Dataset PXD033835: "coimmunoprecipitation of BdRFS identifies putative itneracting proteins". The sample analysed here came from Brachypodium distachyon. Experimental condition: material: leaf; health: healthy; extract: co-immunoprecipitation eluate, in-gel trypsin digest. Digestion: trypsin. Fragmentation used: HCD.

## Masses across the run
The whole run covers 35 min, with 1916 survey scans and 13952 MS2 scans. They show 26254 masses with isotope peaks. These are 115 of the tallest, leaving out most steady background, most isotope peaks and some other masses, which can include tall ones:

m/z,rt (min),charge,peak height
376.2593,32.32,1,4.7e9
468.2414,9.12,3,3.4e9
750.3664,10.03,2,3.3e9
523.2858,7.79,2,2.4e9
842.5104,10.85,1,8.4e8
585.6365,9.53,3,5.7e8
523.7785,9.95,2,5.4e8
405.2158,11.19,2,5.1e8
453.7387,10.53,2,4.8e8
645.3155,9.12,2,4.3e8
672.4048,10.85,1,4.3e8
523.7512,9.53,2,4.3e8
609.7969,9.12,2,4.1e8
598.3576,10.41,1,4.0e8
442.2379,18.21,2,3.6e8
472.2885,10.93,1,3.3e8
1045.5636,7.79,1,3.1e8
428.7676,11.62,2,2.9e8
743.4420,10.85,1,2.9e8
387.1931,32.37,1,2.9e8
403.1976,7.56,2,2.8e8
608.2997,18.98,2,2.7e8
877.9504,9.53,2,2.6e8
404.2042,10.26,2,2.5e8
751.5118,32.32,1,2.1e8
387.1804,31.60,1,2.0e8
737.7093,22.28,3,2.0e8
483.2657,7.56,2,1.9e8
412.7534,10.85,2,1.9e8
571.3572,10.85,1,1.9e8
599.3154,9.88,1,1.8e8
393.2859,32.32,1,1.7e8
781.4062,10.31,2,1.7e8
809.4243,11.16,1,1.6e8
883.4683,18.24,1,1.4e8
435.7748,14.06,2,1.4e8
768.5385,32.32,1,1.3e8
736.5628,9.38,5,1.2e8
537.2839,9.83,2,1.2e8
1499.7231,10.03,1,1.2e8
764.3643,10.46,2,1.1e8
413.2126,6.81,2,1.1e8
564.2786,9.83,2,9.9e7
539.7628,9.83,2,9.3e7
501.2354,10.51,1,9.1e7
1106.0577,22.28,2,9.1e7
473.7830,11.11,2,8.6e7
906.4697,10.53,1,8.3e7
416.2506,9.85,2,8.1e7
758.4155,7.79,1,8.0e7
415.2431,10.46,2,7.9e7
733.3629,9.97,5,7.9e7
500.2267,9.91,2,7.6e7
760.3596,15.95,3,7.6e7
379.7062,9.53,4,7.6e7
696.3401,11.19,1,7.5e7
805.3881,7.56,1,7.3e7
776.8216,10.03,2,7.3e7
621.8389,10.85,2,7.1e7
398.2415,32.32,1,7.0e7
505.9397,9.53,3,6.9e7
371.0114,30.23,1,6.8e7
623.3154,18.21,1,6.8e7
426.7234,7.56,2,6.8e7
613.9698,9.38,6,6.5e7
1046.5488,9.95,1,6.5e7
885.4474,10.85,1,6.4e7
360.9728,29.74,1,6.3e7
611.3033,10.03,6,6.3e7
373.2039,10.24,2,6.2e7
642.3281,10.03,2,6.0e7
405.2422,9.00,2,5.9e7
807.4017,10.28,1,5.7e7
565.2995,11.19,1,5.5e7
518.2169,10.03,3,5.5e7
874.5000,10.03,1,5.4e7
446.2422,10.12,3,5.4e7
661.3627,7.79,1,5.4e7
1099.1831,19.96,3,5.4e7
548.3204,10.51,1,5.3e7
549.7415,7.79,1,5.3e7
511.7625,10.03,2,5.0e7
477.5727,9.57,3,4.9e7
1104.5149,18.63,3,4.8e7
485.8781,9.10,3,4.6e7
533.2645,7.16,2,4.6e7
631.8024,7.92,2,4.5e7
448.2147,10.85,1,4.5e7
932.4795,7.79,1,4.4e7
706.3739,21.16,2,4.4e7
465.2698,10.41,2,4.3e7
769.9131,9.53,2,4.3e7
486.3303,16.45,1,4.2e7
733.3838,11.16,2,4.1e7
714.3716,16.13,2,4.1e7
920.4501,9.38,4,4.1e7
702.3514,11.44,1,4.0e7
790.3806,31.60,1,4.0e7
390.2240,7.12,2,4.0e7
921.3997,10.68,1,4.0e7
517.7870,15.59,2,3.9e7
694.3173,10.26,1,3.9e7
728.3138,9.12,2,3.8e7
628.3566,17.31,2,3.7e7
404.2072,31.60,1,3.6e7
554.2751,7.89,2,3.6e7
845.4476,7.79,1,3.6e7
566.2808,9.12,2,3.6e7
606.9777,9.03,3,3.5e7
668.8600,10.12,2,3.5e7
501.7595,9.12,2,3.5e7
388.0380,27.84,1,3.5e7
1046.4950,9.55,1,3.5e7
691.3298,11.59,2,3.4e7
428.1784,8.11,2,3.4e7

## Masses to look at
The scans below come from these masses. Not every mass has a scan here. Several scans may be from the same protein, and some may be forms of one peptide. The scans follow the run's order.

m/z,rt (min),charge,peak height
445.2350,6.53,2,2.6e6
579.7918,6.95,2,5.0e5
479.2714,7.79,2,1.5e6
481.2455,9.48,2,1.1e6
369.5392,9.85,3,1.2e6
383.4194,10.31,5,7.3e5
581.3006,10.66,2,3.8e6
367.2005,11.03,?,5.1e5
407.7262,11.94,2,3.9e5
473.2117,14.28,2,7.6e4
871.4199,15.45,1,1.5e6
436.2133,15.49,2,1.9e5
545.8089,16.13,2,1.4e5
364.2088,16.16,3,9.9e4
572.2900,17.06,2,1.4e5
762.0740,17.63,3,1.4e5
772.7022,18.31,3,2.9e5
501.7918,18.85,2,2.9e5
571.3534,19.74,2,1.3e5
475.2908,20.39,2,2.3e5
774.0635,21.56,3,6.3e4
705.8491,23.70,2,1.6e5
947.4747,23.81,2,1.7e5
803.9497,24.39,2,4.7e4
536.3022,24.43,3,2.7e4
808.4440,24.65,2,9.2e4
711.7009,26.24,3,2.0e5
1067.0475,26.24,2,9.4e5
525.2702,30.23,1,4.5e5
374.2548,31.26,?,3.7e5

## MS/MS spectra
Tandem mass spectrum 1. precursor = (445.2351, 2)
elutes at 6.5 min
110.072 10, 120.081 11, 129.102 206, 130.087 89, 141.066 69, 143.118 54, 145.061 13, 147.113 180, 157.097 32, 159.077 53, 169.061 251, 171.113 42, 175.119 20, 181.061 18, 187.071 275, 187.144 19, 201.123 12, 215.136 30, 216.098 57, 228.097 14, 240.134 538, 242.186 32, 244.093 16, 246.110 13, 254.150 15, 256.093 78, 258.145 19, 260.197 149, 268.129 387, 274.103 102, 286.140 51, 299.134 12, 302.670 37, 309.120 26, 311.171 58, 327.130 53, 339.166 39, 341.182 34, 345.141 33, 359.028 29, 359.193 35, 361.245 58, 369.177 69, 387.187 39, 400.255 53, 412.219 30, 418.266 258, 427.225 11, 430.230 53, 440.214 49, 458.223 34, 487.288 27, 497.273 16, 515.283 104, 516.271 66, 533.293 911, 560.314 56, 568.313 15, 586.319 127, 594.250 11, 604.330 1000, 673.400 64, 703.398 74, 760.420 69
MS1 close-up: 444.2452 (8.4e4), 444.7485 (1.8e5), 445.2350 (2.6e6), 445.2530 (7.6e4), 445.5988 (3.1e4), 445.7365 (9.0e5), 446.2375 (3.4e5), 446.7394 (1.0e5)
Assigned peaks:
y1: 147.113
y2: 260.197
y3: 361.245
y4: 418.266
y5: 533.293
y6: 604.330
y6(2+): 302.670
y7: 703.398
y8: 760.420
b2: 187.071
b3: 286.140
y1-H2O: 129.102
y1-NH3: 130.087
y2-H2O: 242.186
y4-H2O: 400.255
y4-NH3(2+): 201.123
y5-H2O: 515.283
y5-NH3: 516.271
y6-H2O: 586.319
b2-H2O: 169.061
b3-H2O: 268.129
b4-H2O: 339.166
a2: 159.077
a3: 258.145
internal VA-CO: 143.118
internal GV: 157.097
internal VA: 171.113
internal AN[Deamidated]G: 244.093
internal N[Deamidated]GT-H2O: 256.093
internal N[Deamidated]GT: 274.103
internal AN[Deamidated]GT: 345.141
internal N[Deamidated]GTL: 387.187
Interpretation: EGVAN[Deamidated]GTLK
Probability correct: 0.99
Runners-up: none close
Source protein: Carbonic anhydrase (LOC100834303, A0A0Q3ISW1)

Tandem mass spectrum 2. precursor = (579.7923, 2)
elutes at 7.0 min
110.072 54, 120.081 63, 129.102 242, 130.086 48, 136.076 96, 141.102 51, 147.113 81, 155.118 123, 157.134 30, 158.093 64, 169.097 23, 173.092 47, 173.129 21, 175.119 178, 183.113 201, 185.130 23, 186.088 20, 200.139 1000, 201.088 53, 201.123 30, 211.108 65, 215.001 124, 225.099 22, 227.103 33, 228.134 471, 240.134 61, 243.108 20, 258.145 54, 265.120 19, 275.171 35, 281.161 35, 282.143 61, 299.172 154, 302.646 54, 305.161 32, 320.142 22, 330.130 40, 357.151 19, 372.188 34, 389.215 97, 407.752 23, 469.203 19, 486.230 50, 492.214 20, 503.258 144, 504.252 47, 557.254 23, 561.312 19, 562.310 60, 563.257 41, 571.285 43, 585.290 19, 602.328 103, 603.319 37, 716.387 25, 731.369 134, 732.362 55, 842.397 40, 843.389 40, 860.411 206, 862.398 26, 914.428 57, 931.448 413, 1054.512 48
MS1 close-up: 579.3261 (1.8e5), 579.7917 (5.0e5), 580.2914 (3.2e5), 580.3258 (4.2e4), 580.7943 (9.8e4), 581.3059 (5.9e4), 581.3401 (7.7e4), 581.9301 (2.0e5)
Assigned peaks:
y1: 147.113
y2: 275.171
y3: 389.215
y4: 503.258
y5: 602.328
y6: 731.369
y7: 860.411
y8: 931.448
b2: 228.134
b3: 299.172
b5: 557.254
y1-H2O: 129.102
y1-NH3: 130.086
y2-NH3: 258.145
y3-NH3: 372.188
y4-NH3: 486.230
y7-H2O: 842.397
y7-NH3: 843.389
y8-NH3: 914.428
b2-NH3: 211.108
b3-H2O: 281.161
b3-NH3: 282.143
a2: 200.139
internal LA-CO: 157.134
internal AE-CO: 173.092
internal LA: 185.130
internal AE: 201.088
internal NQ: 243.108
internal AEE: 330.130
internal NNQ: 357.151
Interpretation: NLAEEVNNQK
Probability correct: 0.99
Runners-up: none close
Source protein: Cell division cycle 5-like protein (LOC100830760, I1IIB3)

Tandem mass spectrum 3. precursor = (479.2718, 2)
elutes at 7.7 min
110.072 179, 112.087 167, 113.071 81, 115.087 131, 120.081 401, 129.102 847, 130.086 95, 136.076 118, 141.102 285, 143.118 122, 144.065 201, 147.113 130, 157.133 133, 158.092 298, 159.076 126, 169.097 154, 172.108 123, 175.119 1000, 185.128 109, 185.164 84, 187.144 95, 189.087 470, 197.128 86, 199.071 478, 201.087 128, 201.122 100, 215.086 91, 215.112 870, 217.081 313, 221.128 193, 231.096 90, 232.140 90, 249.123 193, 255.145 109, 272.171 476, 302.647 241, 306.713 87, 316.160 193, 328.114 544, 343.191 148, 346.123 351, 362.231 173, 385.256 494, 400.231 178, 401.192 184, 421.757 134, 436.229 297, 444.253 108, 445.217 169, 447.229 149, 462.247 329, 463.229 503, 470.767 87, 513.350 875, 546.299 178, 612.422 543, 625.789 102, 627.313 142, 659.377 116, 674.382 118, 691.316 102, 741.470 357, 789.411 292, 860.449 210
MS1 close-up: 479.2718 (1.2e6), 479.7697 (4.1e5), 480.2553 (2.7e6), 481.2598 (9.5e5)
Assigned peaks:
y1: 175.119
y2: 272.171
y3: 385.256
y4: 513.350
y5: 612.422
y5(2+): 306.713
y7(2+): 421.757
b2: 217.081
b3: 346.123
y1-NH3: 158.092
y2-NH3: 255.145
y6-H2O(2+): 362.231
b2-H2O: 199.071
b3-H2O: 328.114
a2: 189.087
internal TE: 231.096
imm. R-NH3: 112.087
Interpretation: DTEVKLPR
Probability correct: 0.99
Runners-up: none close
Source protein: Suppressor of forked domain-containing protein (LOC100829074, I1GY59)

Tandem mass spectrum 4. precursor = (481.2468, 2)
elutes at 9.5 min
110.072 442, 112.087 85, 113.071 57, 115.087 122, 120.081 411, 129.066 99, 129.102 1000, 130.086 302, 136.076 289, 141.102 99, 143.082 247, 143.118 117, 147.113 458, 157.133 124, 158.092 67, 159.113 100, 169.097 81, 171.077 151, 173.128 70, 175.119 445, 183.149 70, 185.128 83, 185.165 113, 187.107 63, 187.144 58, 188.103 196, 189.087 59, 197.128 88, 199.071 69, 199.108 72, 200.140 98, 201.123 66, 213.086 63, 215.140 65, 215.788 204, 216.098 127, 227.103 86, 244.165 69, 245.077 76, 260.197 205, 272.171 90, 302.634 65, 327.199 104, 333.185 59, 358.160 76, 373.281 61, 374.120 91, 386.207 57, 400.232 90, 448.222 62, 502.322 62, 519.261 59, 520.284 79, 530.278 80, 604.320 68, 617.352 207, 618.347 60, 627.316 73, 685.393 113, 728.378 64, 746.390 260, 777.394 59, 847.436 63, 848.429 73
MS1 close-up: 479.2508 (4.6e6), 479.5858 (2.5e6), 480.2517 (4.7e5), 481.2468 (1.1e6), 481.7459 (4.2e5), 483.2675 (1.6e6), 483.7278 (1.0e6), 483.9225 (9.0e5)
Assigned peaks:
y1: 147.113
y2: 260.197
y3: 373.281
y4: 502.322
y5: 617.352
y6: 746.390
y7: 847.436
b2: 216.098
y1-H2O: 129.102
y1-NH3: 130.086
y6-H2O: 728.378
b2-NH3: 199.071
a2: 188.103
internal DEI: 358.160
internal EDE: 374.120
Interpretation: NTEDEILK
Probability correct: 0.99
Runners-up: none close
Source protein: Cell division cycle 5-like protein (LOC100830760, I1IIB3)

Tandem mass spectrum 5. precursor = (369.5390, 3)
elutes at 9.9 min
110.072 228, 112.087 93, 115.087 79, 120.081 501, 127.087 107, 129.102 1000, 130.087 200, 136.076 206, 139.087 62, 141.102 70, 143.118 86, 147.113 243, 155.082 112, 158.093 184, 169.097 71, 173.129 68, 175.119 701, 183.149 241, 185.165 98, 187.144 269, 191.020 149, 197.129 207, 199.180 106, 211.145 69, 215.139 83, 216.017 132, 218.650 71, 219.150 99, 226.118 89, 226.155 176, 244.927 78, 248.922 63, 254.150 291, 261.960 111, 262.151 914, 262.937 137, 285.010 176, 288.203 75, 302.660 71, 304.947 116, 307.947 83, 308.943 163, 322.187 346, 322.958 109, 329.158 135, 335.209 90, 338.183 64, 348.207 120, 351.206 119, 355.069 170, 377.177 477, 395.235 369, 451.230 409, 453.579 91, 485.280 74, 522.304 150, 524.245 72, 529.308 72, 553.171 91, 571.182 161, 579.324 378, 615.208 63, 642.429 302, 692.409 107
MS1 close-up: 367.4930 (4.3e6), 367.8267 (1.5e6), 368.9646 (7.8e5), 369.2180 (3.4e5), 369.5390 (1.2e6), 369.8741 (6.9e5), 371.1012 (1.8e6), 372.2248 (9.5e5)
Assigned peaks:
y1: 175.119
y2: 322.187
y3: 451.230
y3(2+): 226.118
y4: 579.324
y5: 692.409
y6(2+): 395.235
y1-NH3: 158.093
b2-CH4SO: 155.082
b3-CH4SO: 254.150
p-CH4SO(3+): 348.207
imm. R-NH3: 112.087
imm. F: 120.081
Interpretation: M[Oxidation]AVPIKEFR
Probability correct: 0.99
Runners-up: none close
Source protein: Intron-binding protein aquarius (LOC100828122, I1H4Y2)

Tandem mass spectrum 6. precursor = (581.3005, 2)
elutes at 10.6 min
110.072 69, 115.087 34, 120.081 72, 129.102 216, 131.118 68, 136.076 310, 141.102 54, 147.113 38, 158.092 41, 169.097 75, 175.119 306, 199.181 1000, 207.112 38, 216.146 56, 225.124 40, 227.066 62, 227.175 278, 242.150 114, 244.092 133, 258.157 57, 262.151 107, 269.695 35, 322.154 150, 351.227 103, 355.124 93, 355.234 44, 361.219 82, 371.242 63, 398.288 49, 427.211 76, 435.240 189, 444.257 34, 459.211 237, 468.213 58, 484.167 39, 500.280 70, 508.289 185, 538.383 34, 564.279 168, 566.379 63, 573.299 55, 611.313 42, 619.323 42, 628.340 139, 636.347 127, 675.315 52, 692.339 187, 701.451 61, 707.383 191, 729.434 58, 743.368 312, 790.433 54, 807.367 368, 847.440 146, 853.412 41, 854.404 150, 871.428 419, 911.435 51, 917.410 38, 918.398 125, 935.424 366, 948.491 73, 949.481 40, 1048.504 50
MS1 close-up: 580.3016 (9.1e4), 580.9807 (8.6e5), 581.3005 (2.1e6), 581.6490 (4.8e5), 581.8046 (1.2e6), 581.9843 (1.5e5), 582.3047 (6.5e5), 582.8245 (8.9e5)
Assigned peaks:
y1: 175.119
y2: 322.154
y3: 435.240
y4: 564.279
y5: 692.339
y6: 807.367
y7: 935.424
y7(2+): 468.213
y8: 1048.504
b2: 227.175
b3: 355.234
y1-NH3: 158.092
y2-CH4SO: 258.157
y3-CH4SO: 371.242
y4-CH4SO: 500.280
y5-CH4SO: 628.340
y5-NH3: 675.315
y6-CH4SO: 743.368
y7-CH4SO: 871.428
y7-H2O: 917.410
y7-NH3: 918.398
y7-H2O(2+): 459.211
a2: 199.181
internal LQ: 242.150
internal QD: 244.092
Interpretation: LLQDQELM[Oxidation]R
Probability correct: 0.99
Runners-up: none close
Source protein: V-type proton ATPase subunit C (VatpC, C6ZDC2)
Further peaks fit a co-eluting peptide: RKLPAYTGM[Oxidation]AQFVSR, charge 3, m/z 580.98; its peaks: y2 262.151, y3 361.219, b3 398.288, y4 508.289, b5 566.379, y5 636.347, y6 707.383, y8 911.435

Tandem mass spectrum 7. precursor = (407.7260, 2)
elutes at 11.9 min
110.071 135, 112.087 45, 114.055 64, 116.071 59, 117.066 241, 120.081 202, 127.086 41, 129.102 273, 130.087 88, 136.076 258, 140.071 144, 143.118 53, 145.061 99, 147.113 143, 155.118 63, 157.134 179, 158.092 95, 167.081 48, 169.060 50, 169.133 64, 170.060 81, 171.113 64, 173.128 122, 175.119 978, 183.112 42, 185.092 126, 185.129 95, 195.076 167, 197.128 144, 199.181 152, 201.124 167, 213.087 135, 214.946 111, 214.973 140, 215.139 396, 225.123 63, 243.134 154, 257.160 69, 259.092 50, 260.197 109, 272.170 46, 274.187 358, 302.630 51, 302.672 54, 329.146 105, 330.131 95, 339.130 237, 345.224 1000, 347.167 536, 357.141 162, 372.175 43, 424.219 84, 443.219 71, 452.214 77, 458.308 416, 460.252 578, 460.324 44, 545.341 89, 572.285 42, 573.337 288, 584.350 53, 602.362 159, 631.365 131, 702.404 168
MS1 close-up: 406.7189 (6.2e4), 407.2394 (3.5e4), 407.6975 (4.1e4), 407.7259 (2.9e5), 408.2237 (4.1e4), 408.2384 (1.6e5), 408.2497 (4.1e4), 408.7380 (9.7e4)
Assigned peaks:
y1: 175.119
y2: 274.187
y3: 345.224
y4: 458.308
y5: 545.341
y6: 602.362
b2: 213.087
b4: 357.141
y1-NH3: 158.092
y2-NH3: 257.160
y6-H2O: 584.350
b2-H2O: 195.076
b4-H2O: 339.130
b5-H2O: 452.214
a2: 185.092
a4: 329.146
imm. R-NH3: 112.087
Interpretation: [Gln->pyro-Glu]-QTGSLAVR
Probability correct: 0.99
Runners-up: none close
Source protein: V-type proton ATPase subunit C (VatpC, C6ZDC2)

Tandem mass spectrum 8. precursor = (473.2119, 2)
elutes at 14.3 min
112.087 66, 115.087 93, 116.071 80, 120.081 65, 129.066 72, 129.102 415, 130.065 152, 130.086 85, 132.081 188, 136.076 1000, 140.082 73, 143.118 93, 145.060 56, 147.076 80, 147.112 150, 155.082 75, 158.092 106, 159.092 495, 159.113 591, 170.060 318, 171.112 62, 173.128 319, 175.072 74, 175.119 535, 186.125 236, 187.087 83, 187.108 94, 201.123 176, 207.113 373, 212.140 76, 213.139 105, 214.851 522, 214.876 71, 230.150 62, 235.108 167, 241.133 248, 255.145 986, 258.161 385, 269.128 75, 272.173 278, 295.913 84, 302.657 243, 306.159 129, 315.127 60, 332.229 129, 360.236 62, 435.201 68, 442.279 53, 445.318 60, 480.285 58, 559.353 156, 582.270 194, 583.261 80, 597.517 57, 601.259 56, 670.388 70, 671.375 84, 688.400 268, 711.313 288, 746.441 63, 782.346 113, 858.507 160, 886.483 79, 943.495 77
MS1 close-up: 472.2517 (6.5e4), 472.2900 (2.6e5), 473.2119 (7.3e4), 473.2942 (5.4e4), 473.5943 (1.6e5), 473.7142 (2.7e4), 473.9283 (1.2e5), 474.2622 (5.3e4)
Assigned peaks:
y1: 175.119
y2: 306.159
y3: 435.201
y4: 582.270
y5: 711.313
y6: 782.346
b2: 235.108
y1-NH3: 158.092
a2: 207.113
imm. R-NH3: 112.087
imm. F: 120.081
imm. Y: 136.076
Interpretation: YAEFEMR
Probability correct: 0.99
Runners-up: none close
Source protein: Suppressor of forked domain-containing protein (LOC100829074, I1GY59)

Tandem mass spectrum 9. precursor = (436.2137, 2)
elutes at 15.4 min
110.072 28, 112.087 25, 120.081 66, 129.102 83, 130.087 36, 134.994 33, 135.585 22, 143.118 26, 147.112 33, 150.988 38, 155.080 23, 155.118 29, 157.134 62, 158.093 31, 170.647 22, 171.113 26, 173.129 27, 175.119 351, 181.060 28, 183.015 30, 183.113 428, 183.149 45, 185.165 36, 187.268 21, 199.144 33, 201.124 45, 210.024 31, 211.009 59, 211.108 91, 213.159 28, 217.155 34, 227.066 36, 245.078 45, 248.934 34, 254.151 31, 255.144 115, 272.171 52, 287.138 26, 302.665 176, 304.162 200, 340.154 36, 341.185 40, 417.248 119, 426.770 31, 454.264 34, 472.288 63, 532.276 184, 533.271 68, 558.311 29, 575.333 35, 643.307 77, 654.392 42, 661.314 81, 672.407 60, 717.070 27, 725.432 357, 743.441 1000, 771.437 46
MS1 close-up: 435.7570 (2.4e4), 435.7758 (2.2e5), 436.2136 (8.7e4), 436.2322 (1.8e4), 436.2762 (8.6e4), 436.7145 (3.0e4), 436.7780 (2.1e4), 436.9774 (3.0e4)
Assigned peaks:
y1: 175.119
y2: 304.162
y3: 417.248
y4: 532.276
y5: 661.314
b2: 211.108
b3: 340.154
y1-NH3: 158.093
y2-NH3: 287.138
y5-H2O: 643.307
a2: 183.113
imm. R-NH3: 112.087
Interpretation: [Gln->pyro-Glu]-QVEDLER
Probability correct: 0.99
Runners-up: none close
Source protein: V-type proton ATPase subunit C (VatpC, C6ZDC2)

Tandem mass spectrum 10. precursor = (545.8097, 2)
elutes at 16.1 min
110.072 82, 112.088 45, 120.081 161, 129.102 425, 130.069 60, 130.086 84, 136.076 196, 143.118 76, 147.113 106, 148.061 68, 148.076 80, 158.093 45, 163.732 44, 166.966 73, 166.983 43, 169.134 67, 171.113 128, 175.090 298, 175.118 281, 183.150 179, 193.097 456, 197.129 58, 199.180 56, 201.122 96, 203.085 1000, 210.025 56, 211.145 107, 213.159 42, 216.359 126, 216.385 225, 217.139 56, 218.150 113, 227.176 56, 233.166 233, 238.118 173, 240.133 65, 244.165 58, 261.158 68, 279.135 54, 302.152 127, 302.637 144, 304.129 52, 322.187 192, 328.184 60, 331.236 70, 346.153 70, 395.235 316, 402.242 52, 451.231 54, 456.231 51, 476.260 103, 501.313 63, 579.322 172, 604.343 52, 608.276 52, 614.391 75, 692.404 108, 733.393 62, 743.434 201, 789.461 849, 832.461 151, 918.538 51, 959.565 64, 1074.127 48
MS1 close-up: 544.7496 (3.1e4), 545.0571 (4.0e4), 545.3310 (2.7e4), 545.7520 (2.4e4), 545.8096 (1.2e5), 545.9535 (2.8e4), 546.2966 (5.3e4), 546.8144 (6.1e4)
Compared with scan 5, the neutral mass is about 15.99 Da lighter. Shared peaks include that scan's y1, y2, y3, y4, y5 and y6(2+).
Assigned peaks:
y1: 175.118
y2: 322.187
y3: 451.231
y4: 579.322
y5: 692.404
y6: 789.461
y6(2+): 395.235
y8: 959.565
b2: 203.085
b3: 302.152
y1-NH3: 158.093
a2: 175.090
internal AV-CO: 143.118
internal VP-CO: 169.134
internal AV: 171.113
internal PI-CO: 183.150
internal VP: 197.129
internal PI: 211.145
imm. R-NH3: 112.088
imm. F: 120.081
Interpretation: MAVPIKEFR
Probability correct: 0.99
Runners-up: none close
Source protein: Intron-binding protein aquarius (LOC100828122, I1H4Y2)

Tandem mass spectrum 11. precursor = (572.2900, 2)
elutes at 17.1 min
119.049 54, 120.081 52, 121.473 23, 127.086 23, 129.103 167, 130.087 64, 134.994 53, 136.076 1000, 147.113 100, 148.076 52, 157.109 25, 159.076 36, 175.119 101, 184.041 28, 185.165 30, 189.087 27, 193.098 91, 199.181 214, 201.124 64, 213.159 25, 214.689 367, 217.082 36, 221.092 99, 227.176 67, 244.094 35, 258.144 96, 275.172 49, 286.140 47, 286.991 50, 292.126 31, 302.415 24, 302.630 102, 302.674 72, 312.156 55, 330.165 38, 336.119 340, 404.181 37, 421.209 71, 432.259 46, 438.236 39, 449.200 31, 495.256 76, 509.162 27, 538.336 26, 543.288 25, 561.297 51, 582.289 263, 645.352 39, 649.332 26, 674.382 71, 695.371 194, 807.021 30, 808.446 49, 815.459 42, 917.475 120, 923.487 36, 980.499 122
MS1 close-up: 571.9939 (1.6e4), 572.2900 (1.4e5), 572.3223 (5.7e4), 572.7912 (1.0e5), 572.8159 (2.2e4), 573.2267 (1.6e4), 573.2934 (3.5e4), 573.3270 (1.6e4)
Assigned peaks:
y1: 147.113
y2: 275.172
y3: 438.236
y4: 495.256
y5: 582.289
y6: 695.371
y8: 923.487
y9: 980.499
b2: 221.092
b3: 336.119
b4: 449.200
y1-H2O: 129.103
y1-NH3: 130.087
y2-NH3: 258.144
y3-NH3: 421.209
a2: 193.098
internal LL-CO: 199.181
internal LS: 201.124
internal LL: 227.176
internal GDL: 286.140
imm. Y: 136.076
Interpretation: YGDLLSGYQK
Probability correct: 0.99
Runners-up: none close
Source protein: Cell division cycle 5-like protein (LOC100830760, I1IIB3)

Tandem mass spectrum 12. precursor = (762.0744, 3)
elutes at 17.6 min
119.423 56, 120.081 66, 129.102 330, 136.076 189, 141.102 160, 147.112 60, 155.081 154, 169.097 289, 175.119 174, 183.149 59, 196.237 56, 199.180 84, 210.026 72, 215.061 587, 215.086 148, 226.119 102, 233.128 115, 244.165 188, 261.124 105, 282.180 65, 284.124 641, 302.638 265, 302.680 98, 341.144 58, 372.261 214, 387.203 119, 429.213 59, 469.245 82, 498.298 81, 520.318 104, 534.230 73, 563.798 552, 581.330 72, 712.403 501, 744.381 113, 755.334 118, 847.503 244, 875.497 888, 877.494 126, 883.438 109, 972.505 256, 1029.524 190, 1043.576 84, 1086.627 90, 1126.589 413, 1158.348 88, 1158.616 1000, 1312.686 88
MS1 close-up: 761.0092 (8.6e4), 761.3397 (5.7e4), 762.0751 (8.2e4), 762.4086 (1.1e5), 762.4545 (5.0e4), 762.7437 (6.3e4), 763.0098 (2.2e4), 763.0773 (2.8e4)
Assigned peaks:
y1: 147.112
y2: 244.165
y3: 372.261
y6: 712.403
y8: 972.505
y9: 1029.524
y10: 1126.589
y10(2+): 563.798
b4: 498.298
b7: 875.497
b9: 1043.576
b10: 1158.616
b12: 1312.686
y1-H2O: 129.102
b5-H2O: 581.330
a7: 847.503
internal PA-CO: 141.102
internal PG: 155.081
internal PA: 169.097
internal PQ: 226.119
internal PY-CO: 233.128
internal PY: 261.124
internal IPA: 282.180
internal PAD: 284.124
internal PQD: 341.144
imm. Y: 136.076
Interpretation: LRVETYIPADPGPYPQDKPK
Probability correct: 0.99
Runners-up: none close
Source protein: Intron-binding protein aquarius (LOC100828122, I1H4Y2)

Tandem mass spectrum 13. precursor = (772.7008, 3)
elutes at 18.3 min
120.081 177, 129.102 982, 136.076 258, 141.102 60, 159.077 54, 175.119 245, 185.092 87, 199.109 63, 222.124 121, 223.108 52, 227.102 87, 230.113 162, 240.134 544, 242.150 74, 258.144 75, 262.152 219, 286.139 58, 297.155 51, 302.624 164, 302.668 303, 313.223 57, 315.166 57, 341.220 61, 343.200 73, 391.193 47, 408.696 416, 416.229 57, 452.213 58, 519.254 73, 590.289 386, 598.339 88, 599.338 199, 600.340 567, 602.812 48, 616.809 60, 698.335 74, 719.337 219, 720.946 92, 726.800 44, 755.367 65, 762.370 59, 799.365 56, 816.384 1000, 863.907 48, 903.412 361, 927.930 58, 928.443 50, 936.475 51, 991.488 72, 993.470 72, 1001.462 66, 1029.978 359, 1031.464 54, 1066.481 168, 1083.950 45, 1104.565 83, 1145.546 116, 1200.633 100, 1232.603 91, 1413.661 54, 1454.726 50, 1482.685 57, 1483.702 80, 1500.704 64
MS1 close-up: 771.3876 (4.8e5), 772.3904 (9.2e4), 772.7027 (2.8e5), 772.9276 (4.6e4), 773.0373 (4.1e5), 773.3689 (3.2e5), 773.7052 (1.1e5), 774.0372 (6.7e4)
Assigned peaks:
y1: 175.119
y2: 262.152
y3: 391.193
y4: 519.254
y6: 719.337
y7: 816.384
y7(2+): 408.696
y8: 903.412
y8(2+): 452.213
y9: 1066.481
y15(2+): 927.930
y16(2+): 1001.462
y17(2+): 1029.978
b2: 258.144
b3: 315.166
b5: 590.289
b11: 1413.661
b12: 1500.704
b14(2+): 863.907
y7-NH3: 799.365
b2-H2O: 240.134
b3-H2O: 297.155
b4-NH3(2+): 223.108
b9-NH3: 1104.565
b10-H2O: 1232.603
b10-H2O(2+): 616.809
b11-H2O(2+): 698.335
b12-H2O: 1482.685
b12-NH3: 1483.702
internal SP: 185.092
internal PE-CO: 199.109
internal PE: 227.102
internal QI: 242.150
imm. F: 120.081
imm. Y: 136.076
Interpretation: EKGFQIRDFEYSPEAQESR
Probability correct: 0.99
Runners-up: none close
Source protein: V-type proton ATPase subunit C (VatpC, C6ZDC2)

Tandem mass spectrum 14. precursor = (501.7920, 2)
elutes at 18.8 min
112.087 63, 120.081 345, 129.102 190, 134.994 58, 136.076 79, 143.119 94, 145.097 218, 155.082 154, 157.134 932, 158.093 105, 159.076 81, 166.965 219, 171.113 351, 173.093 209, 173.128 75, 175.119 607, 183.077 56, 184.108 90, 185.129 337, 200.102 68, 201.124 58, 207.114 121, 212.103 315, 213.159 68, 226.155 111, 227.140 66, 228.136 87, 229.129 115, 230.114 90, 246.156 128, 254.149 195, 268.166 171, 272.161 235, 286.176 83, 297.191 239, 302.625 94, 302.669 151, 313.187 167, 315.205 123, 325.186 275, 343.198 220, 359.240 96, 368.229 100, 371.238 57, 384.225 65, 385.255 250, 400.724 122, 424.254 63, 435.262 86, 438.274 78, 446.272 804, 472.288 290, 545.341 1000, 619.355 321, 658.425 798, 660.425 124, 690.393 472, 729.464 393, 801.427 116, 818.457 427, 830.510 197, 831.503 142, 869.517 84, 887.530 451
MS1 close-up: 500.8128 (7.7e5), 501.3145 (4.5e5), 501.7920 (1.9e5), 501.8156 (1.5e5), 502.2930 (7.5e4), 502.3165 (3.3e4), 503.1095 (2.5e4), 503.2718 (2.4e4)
Assigned peaks:
y1: 175.119
y3: 385.255
y4: 472.288
y5: 619.355
y6: 690.393
y7: 818.457
b2: 185.129
b3: 313.187
b4: 384.225
y1-NH3: 158.093
y3-NH3: 368.229
y4-NH3(2+): 228.136
y7-NH3: 801.427
y7-H2O(2+): 400.724
a2: 157.134
imm. R-NH3: 112.087
imm. F: 120.081
Interpretation: AIQAFSPLR
Probability correct: 0.99
Runners-up: none close
Source protein: Heparanase-like protein 1 (LOC100827936, I1IH66)

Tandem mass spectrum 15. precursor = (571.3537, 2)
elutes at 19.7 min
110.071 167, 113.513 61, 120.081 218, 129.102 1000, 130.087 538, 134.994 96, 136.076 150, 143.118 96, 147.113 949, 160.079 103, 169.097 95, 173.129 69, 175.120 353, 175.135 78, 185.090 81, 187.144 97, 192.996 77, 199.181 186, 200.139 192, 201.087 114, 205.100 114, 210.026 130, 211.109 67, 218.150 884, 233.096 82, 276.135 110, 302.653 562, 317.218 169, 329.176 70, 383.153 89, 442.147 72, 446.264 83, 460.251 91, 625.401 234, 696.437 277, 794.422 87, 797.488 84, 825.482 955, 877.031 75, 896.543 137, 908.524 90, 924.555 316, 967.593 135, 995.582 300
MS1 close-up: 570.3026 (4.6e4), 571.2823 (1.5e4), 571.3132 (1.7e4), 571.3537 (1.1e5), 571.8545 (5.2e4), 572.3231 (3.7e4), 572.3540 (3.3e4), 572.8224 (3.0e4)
Assigned peaks:
y1: 147.113
y2: 218.150
y3: 317.218
y4: 446.264
b5: 625.401
b6: 696.437
b7: 825.482
b8: 924.555
b9: 995.582
y1-H2O: 129.102
y1-NH3: 130.087
y2-H2O: 200.139
y9-H2O: 967.593
a7: 797.488
internal AE: 201.087
Interpretation: RLELLAEVAK
Probability correct: 0.90
Runners-up: none close
Source protein: Intron-binding protein aquarius (LOC100828122, I1H4Y2)

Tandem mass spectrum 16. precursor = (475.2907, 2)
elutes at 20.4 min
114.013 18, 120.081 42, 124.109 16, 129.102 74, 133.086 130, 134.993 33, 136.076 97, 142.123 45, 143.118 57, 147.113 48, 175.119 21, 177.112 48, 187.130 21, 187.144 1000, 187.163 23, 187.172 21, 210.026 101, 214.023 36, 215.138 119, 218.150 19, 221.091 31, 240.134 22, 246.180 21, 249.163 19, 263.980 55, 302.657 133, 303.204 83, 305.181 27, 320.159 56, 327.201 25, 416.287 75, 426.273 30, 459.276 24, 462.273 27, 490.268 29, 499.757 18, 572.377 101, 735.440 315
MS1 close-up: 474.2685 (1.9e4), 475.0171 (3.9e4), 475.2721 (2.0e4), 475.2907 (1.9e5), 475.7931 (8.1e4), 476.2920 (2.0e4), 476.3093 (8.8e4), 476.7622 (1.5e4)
Assigned peaks:
y1: 147.113
y2: 246.180
y3: 303.204
y4: 416.287
y6: 572.377
y7: 735.440
b2: 215.138
y1-H2O: 129.102
a2: 187.144
internal YG: 221.091
internal YGV: 320.159
internal GVLG: 327.201
imm. Y: 136.076
Interpretation: TIYGVLGVK
Probability correct: 0.99
Runners-up: none close
Source protein: Small ribosomal subunit protein uS3c (rps3, B3TN88)

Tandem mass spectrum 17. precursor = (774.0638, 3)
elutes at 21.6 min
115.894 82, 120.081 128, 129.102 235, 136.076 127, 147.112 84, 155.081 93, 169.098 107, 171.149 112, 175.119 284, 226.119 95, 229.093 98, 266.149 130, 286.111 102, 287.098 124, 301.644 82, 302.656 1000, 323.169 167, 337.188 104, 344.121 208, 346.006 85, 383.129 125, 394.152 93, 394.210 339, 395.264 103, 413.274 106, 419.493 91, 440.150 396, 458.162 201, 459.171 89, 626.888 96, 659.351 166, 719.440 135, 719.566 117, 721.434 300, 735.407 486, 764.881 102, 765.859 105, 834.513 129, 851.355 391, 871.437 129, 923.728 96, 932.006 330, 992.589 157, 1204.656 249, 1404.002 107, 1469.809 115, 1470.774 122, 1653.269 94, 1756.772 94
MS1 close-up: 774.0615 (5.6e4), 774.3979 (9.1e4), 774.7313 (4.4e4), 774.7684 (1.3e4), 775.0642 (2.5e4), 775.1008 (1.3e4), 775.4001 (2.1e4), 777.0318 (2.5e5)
Assigned peaks:
y1: 175.119
y6: 721.434
y7: 834.513
y9: 992.589
y11: 1204.656
y14: 1469.809
y14(2+): 735.407
y18(2+): 932.006
b4: 229.093
b5: 286.111
b7: 458.162
b11: 851.355
b7-H2O: 440.150
internal APP: 266.149
internal GGGD: 287.098
internal PPQ: 323.169
internal APPA: 337.188
internal PPQA: 394.210
imm. F: 120.081
Interpretation: GGGGGGDPPQAPPAPDASLGFLTKR
Probability correct: 0.90
Runners-up: none close
Source protein: Suppressor of forked domain-containing protein (LOC100829074, I1GY59)

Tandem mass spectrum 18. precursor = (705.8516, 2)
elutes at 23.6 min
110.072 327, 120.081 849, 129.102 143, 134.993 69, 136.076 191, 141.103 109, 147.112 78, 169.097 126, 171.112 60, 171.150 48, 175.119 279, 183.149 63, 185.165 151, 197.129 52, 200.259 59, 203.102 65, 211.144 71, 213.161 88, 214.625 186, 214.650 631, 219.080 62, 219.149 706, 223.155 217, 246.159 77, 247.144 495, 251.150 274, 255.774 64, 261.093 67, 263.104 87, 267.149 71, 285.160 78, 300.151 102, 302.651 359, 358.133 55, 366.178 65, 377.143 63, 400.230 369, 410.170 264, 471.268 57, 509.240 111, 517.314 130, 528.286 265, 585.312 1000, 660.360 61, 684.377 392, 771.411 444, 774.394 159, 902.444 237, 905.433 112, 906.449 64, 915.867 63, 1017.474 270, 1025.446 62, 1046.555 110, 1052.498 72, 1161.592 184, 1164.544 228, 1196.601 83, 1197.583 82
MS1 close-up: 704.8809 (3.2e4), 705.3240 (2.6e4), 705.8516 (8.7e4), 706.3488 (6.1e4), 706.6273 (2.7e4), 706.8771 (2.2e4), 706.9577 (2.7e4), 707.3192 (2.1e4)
Assigned peaks:
y1: 175.119
y4: 400.230
y5: 471.268
y6: 528.286
y7: 585.312
y8: 684.377
y9: 771.411
y10: 902.444
y11: 1017.474
y12: 1164.544
b2: 247.144
b4: 509.240
a2: 219.149
internal AP-CO: 141.103
internal AP: 169.097
internal MS: 219.080
internal FD: 263.104
internal FFD: 410.170
imm. F: 120.081
Interpretation: VFFDMSVGGAPAGR
Probability correct: 0.99
Runners-up: none close
Source protein: Peptidyl-prolyl cis-trans isomerase (LOC100844579, I1HWJ6)

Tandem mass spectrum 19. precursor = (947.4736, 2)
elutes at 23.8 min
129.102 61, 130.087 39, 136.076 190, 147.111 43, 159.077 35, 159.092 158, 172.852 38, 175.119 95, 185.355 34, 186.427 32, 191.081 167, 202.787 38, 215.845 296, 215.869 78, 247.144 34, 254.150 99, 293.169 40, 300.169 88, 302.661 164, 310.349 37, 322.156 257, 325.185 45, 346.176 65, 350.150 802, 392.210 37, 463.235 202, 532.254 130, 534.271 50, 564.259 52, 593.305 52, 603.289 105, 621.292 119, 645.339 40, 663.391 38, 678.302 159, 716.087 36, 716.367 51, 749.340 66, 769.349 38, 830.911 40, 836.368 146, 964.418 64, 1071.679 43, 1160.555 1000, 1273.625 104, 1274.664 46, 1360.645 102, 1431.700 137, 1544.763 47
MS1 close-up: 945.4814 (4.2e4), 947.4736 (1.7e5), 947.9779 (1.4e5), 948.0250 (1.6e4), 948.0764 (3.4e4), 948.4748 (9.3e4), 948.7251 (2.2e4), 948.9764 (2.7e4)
Assigned peaks:
y1: 147.111
y4: 392.210
y6: 564.259
y8: 678.302
y9: 749.340
y10: 836.368
y11: 964.418
y12(2+): 532.254
y13: 1160.555
y14: 1273.625
y15: 1360.645
y16: 1431.700
y16(2+): 716.367
y17: 1544.763
b2: 350.150
b3: 463.235
b4: 534.271
b5: 621.292
y1-H2O: 129.102
y1-NH3: 130.087
b5-H2O: 603.289
a2: 322.156
a5: 593.305
internal AS: 159.077
internal WI: 300.169
internal PVQ: 325.185
imm. Y: 136.076
imm. W: 159.092
Interpretation: YWIASLPVQSAGGGDSSAK
Probability correct: 0.99
Runners-up: none close
Source protein: V-type proton ATPase subunit C (VatpC, C6ZDC2)

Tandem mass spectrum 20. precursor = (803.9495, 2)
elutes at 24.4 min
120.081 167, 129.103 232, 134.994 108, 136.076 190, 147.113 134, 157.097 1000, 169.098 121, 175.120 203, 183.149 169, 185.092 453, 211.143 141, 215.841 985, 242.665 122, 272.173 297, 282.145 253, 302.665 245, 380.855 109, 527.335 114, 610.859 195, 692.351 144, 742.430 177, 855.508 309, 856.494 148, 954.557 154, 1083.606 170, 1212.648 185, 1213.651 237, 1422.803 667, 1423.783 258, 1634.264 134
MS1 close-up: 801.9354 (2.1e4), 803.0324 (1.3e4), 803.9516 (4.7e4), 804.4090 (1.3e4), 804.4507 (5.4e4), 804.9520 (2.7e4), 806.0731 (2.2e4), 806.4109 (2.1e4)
Assigned peaks:
y1: 175.120
y2: 272.173
y5: 527.335
y7: 742.430
y8: 855.508
y10: 1083.606
y11: 1212.648
y13: 1422.803
b2: 185.092
b3: 282.145
a2: 157.097
internal PI-CO: 183.149
internal PI: 211.143
y11 M+1: 1213.651
Interpretation: SPPIEEVINTGVVPR
Probability correct: 0.99
Runners-up: none close
Source protein: Importin subunit alpha (LOC100838786, I1HLL9)

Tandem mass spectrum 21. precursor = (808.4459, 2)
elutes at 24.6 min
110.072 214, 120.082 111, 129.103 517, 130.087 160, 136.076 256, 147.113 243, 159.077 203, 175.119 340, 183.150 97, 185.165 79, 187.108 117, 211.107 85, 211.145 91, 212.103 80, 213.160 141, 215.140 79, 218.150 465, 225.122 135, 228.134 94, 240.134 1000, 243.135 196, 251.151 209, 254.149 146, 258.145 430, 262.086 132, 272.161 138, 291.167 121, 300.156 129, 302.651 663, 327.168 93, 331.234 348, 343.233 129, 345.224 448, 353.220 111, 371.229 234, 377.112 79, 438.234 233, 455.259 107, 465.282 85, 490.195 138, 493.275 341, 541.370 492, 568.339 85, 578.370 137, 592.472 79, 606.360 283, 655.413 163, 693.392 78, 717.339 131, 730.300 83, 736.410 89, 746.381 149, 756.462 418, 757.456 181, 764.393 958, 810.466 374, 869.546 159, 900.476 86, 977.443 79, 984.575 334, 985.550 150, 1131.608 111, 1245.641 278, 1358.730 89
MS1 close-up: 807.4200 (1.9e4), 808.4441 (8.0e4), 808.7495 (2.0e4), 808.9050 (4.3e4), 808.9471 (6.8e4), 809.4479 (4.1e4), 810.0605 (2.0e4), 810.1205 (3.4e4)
Assigned peaks:
y1: 147.113
y2: 218.150
y3: 331.234
y5: 541.370
y6: 655.413
y7: 756.462
y8: 869.546
y9: 984.575
y10: 1131.608
y11: 1245.641
y12: 1358.730
b2: 159.077
b3: 258.145
b4: 371.229
y1-H2O: 129.103
y1-NH3: 130.087
b3-H2O: 240.134
b4-H2O: 353.220
a4: 343.233
internal PL-CO: 183.150
internal VL-CO: 185.165
internal SV: 187.108
internal PL: 211.145
internal NP: 212.103
internal VL: 213.160
internal LT: 215.140
internal LN: 228.134
internal NM[Oxidation]: 262.086
internal NM[Oxidation]D: 377.112
internal LNM[Oxidation]D: 490.195
Interpretation: ASVLNM[Oxidation]DLTNPLLAK
Probability correct: 0.99
Runners-up: none close
Source protein: Heparanase-like protein 1 (LOC100827936, I1IH66)

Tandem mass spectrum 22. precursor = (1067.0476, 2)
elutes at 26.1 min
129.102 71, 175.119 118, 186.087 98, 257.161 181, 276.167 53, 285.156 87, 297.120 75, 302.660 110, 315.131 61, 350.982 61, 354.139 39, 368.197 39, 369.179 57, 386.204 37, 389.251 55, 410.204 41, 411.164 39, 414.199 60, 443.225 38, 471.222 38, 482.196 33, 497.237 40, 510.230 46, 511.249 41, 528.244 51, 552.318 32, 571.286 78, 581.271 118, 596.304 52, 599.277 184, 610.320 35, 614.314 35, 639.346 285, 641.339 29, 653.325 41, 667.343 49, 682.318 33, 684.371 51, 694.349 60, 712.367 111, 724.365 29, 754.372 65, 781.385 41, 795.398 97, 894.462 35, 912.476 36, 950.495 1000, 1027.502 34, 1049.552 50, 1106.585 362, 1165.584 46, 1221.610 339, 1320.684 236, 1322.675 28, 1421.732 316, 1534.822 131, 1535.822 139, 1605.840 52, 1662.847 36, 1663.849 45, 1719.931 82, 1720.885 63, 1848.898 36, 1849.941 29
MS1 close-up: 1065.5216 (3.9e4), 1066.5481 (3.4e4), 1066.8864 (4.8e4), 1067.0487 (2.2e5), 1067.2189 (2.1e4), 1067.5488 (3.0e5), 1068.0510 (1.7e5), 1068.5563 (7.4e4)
Assigned peaks:
y1: 175.119
y2: 276.167
y3: 389.251
y4: 552.318
y5: 639.346
y6: 754.372
y8: 950.495
y9: 1049.552
y10: 1106.585
y11: 1221.610
y12: 1320.684
y13: 1421.732
y14: 1534.822
y15: 1605.840
y16: 1662.847
b3: 186.087
b4: 285.156
b5: 414.199
b6: 471.222
b7: 528.244
b8: 599.277
b9: 712.367
b11: 912.476
b12: 1027.502
b7-H2O: 510.230
b8-H2O: 581.271
b9-H2O: 694.349
b10-H2O: 795.398
b11-H2O: 894.462
b14-H2O: 1165.584
a4: 257.161
a5: 386.204
a6: 443.225
a8: 571.286
a9: 684.371
internal EGGA: 315.131
internal DGVP: 369.179
y14 M+1: 1535.822
y16 M+1: 1663.849
Interpretation: AGGVEGGALTVDGVPVDSYLTR
Probability correct: 0.99
Runners-up: none close
Source protein: V-type proton ATPase subunit C (VatpC, C6ZDC2)

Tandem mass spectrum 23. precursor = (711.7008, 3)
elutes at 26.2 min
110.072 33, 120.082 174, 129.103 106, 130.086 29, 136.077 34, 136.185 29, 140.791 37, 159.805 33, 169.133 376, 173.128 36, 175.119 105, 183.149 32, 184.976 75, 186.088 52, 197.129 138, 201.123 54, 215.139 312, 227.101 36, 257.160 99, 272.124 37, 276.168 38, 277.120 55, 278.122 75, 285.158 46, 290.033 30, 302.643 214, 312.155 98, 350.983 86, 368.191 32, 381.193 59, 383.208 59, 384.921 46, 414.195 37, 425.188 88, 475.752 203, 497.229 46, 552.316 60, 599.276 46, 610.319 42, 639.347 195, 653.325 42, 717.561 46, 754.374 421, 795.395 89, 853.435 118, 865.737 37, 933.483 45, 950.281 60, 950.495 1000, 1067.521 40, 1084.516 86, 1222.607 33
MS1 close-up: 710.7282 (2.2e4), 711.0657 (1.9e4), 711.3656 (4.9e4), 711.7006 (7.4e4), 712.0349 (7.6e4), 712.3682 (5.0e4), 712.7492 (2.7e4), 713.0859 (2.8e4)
Same neutral mass as scan 22, at another charge and at about the same time. Recurring here: scan 22's b5, b8, y1, y2, y4, y5, y6 and y8.
Assigned peaks:
y1: 175.119
y2: 276.168
y4: 552.316
y5: 639.347
y6: 754.374
y7: 853.435
y8: 950.495
y8(2+): 475.752
b3: 186.088
b4: 285.158
b5: 414.195
b8: 599.276
b13: 1084.516
b10-H2O: 795.395
a4: 257.160
internal VP-CO: 169.133
internal TV-CO: 173.128
internal VP: 197.129
internal TV: 201.123
internal LT: 215.139
internal VDG: 272.124
internal PVD: 312.155
imm. Y: 136.077
Interpretation: AGGVEGGALTVDGVPVDSYLTR
Probability correct: 0.99
Runners-up: none close
Source protein: V-type proton ATPase subunit C (VatpC, C6ZDC2)

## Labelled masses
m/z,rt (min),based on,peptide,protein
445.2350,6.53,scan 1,EGVAN[Deamidated]GTLK,Carbonic anhydrase (A0A0Q3ISW1)
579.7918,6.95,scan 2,NLAEEVNNQK,Cell division cycle 5-like protein (I1IIB3)
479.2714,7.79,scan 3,DTEVKLPR,Suppressor of forked domain-containing protein (I1GY59)
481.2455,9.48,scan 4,NTEDEILK,Cell division cycle 5-like protein (I1IIB3)
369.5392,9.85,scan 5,M[Oxidation]AVPIKEFR,Intron-binding protein aquarius (I1H4Y2)
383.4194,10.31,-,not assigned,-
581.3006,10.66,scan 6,LLQDQELM[Oxidation]R,VatpC
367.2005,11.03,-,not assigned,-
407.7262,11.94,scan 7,[Gln->pyro-Glu]-QTGSLAVR,VatpC
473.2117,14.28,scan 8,YAEFEMR,Suppressor of forked domain-containing protein (I1GY59)
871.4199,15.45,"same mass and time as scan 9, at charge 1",[Gln->pyro-Glu]-QVEDLER,VatpC
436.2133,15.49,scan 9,[Gln->pyro-Glu]-QVEDLER,VatpC
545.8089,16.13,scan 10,MAVPIKEFR,Intron-binding protein aquarius (I1H4Y2)
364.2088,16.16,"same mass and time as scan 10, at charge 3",MAVPIKEFR,Intron-binding protein aquarius (I1H4Y2)
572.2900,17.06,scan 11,YGDLLSGYQK,Cell division cycle 5-like protein (I1IIB3)
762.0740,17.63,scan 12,LRVETYIPADPGPYPQDKPK,Intron-binding protein aquarius (I1H4Y2)
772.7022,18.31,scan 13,EKGFQIRDFEYSPEAQESR,VatpC
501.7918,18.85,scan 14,AIQAFSPLR,Heparanase-like protein 1 (I1IH66)
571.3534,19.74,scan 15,RLELLAEVAK,Intron-binding protein aquarius (I1H4Y2)
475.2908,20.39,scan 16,TIYGVLGVK,rps3
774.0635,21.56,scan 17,GGGGGGDPPQAPPAPDASLGFLTKR,Suppressor of forked domain-containing protein (I1GY59)
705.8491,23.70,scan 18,VFFDMSVGGAPAGR,Peptidyl-prolyl cis-trans isomerase (I1HWJ6)
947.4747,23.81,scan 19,YWIASLPVQSAGGGDSSAK,VatpC
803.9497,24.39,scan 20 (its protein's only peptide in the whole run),SPPIEEVINTGVVPR,Importin subunit alpha (I1HLL9) (rests on one peptide)
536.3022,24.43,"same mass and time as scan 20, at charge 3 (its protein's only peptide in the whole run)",SPPIEEVINTGVVPR,Importin subunit alpha (I1HLL9) (rests on one peptide)
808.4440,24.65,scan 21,ASVLNM[Oxidation]DLTNPLLAK,Heparanase-like protein 1 (I1IH66)
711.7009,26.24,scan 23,AGGVEGGALTVDGVPVDSYLTR,VatpC
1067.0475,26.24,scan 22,AGGVEGGALTVDGVPVDSYLTR,VatpC
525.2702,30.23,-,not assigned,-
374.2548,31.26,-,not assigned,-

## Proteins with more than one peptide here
- Scans 2, 4 and 11: 3 peptides of Cell division cycle 5-like protein (LOC100830760, I1IIB3). These scans cover residues 12-19, 769-778 and 788-797 of its 982 residues.
- Scans 3, 8 and 17: 3 peptides of Suppressor of forked domain-containing protein (LOC100829074, I1GY59). These scans cover residues 7-39 and 145-151 of its 717 residues.
- Scans 5, 10, 12 and 15: 3 peptides of Intron-binding protein aquarius (LOC100828122, I1H4Y2). These scans cover residues 559-567, 847-866 and 975-984 of its 1565 residues.
- Scans 6, 7, 9, 13, 19, 22 and 23: 6 peptides of V-type proton ATPase subunit C (VatpC, C6ZDC2). These scans cover residues 5-23, 83-111, 164-171, 249-267 and 274-282 of its 382 residues.
- Scans 14 and 21: 2 peptides of Heparanase-like protein 1 (LOC100827936, I1IH66). These scans cover residues 65-88 of its 538 residues.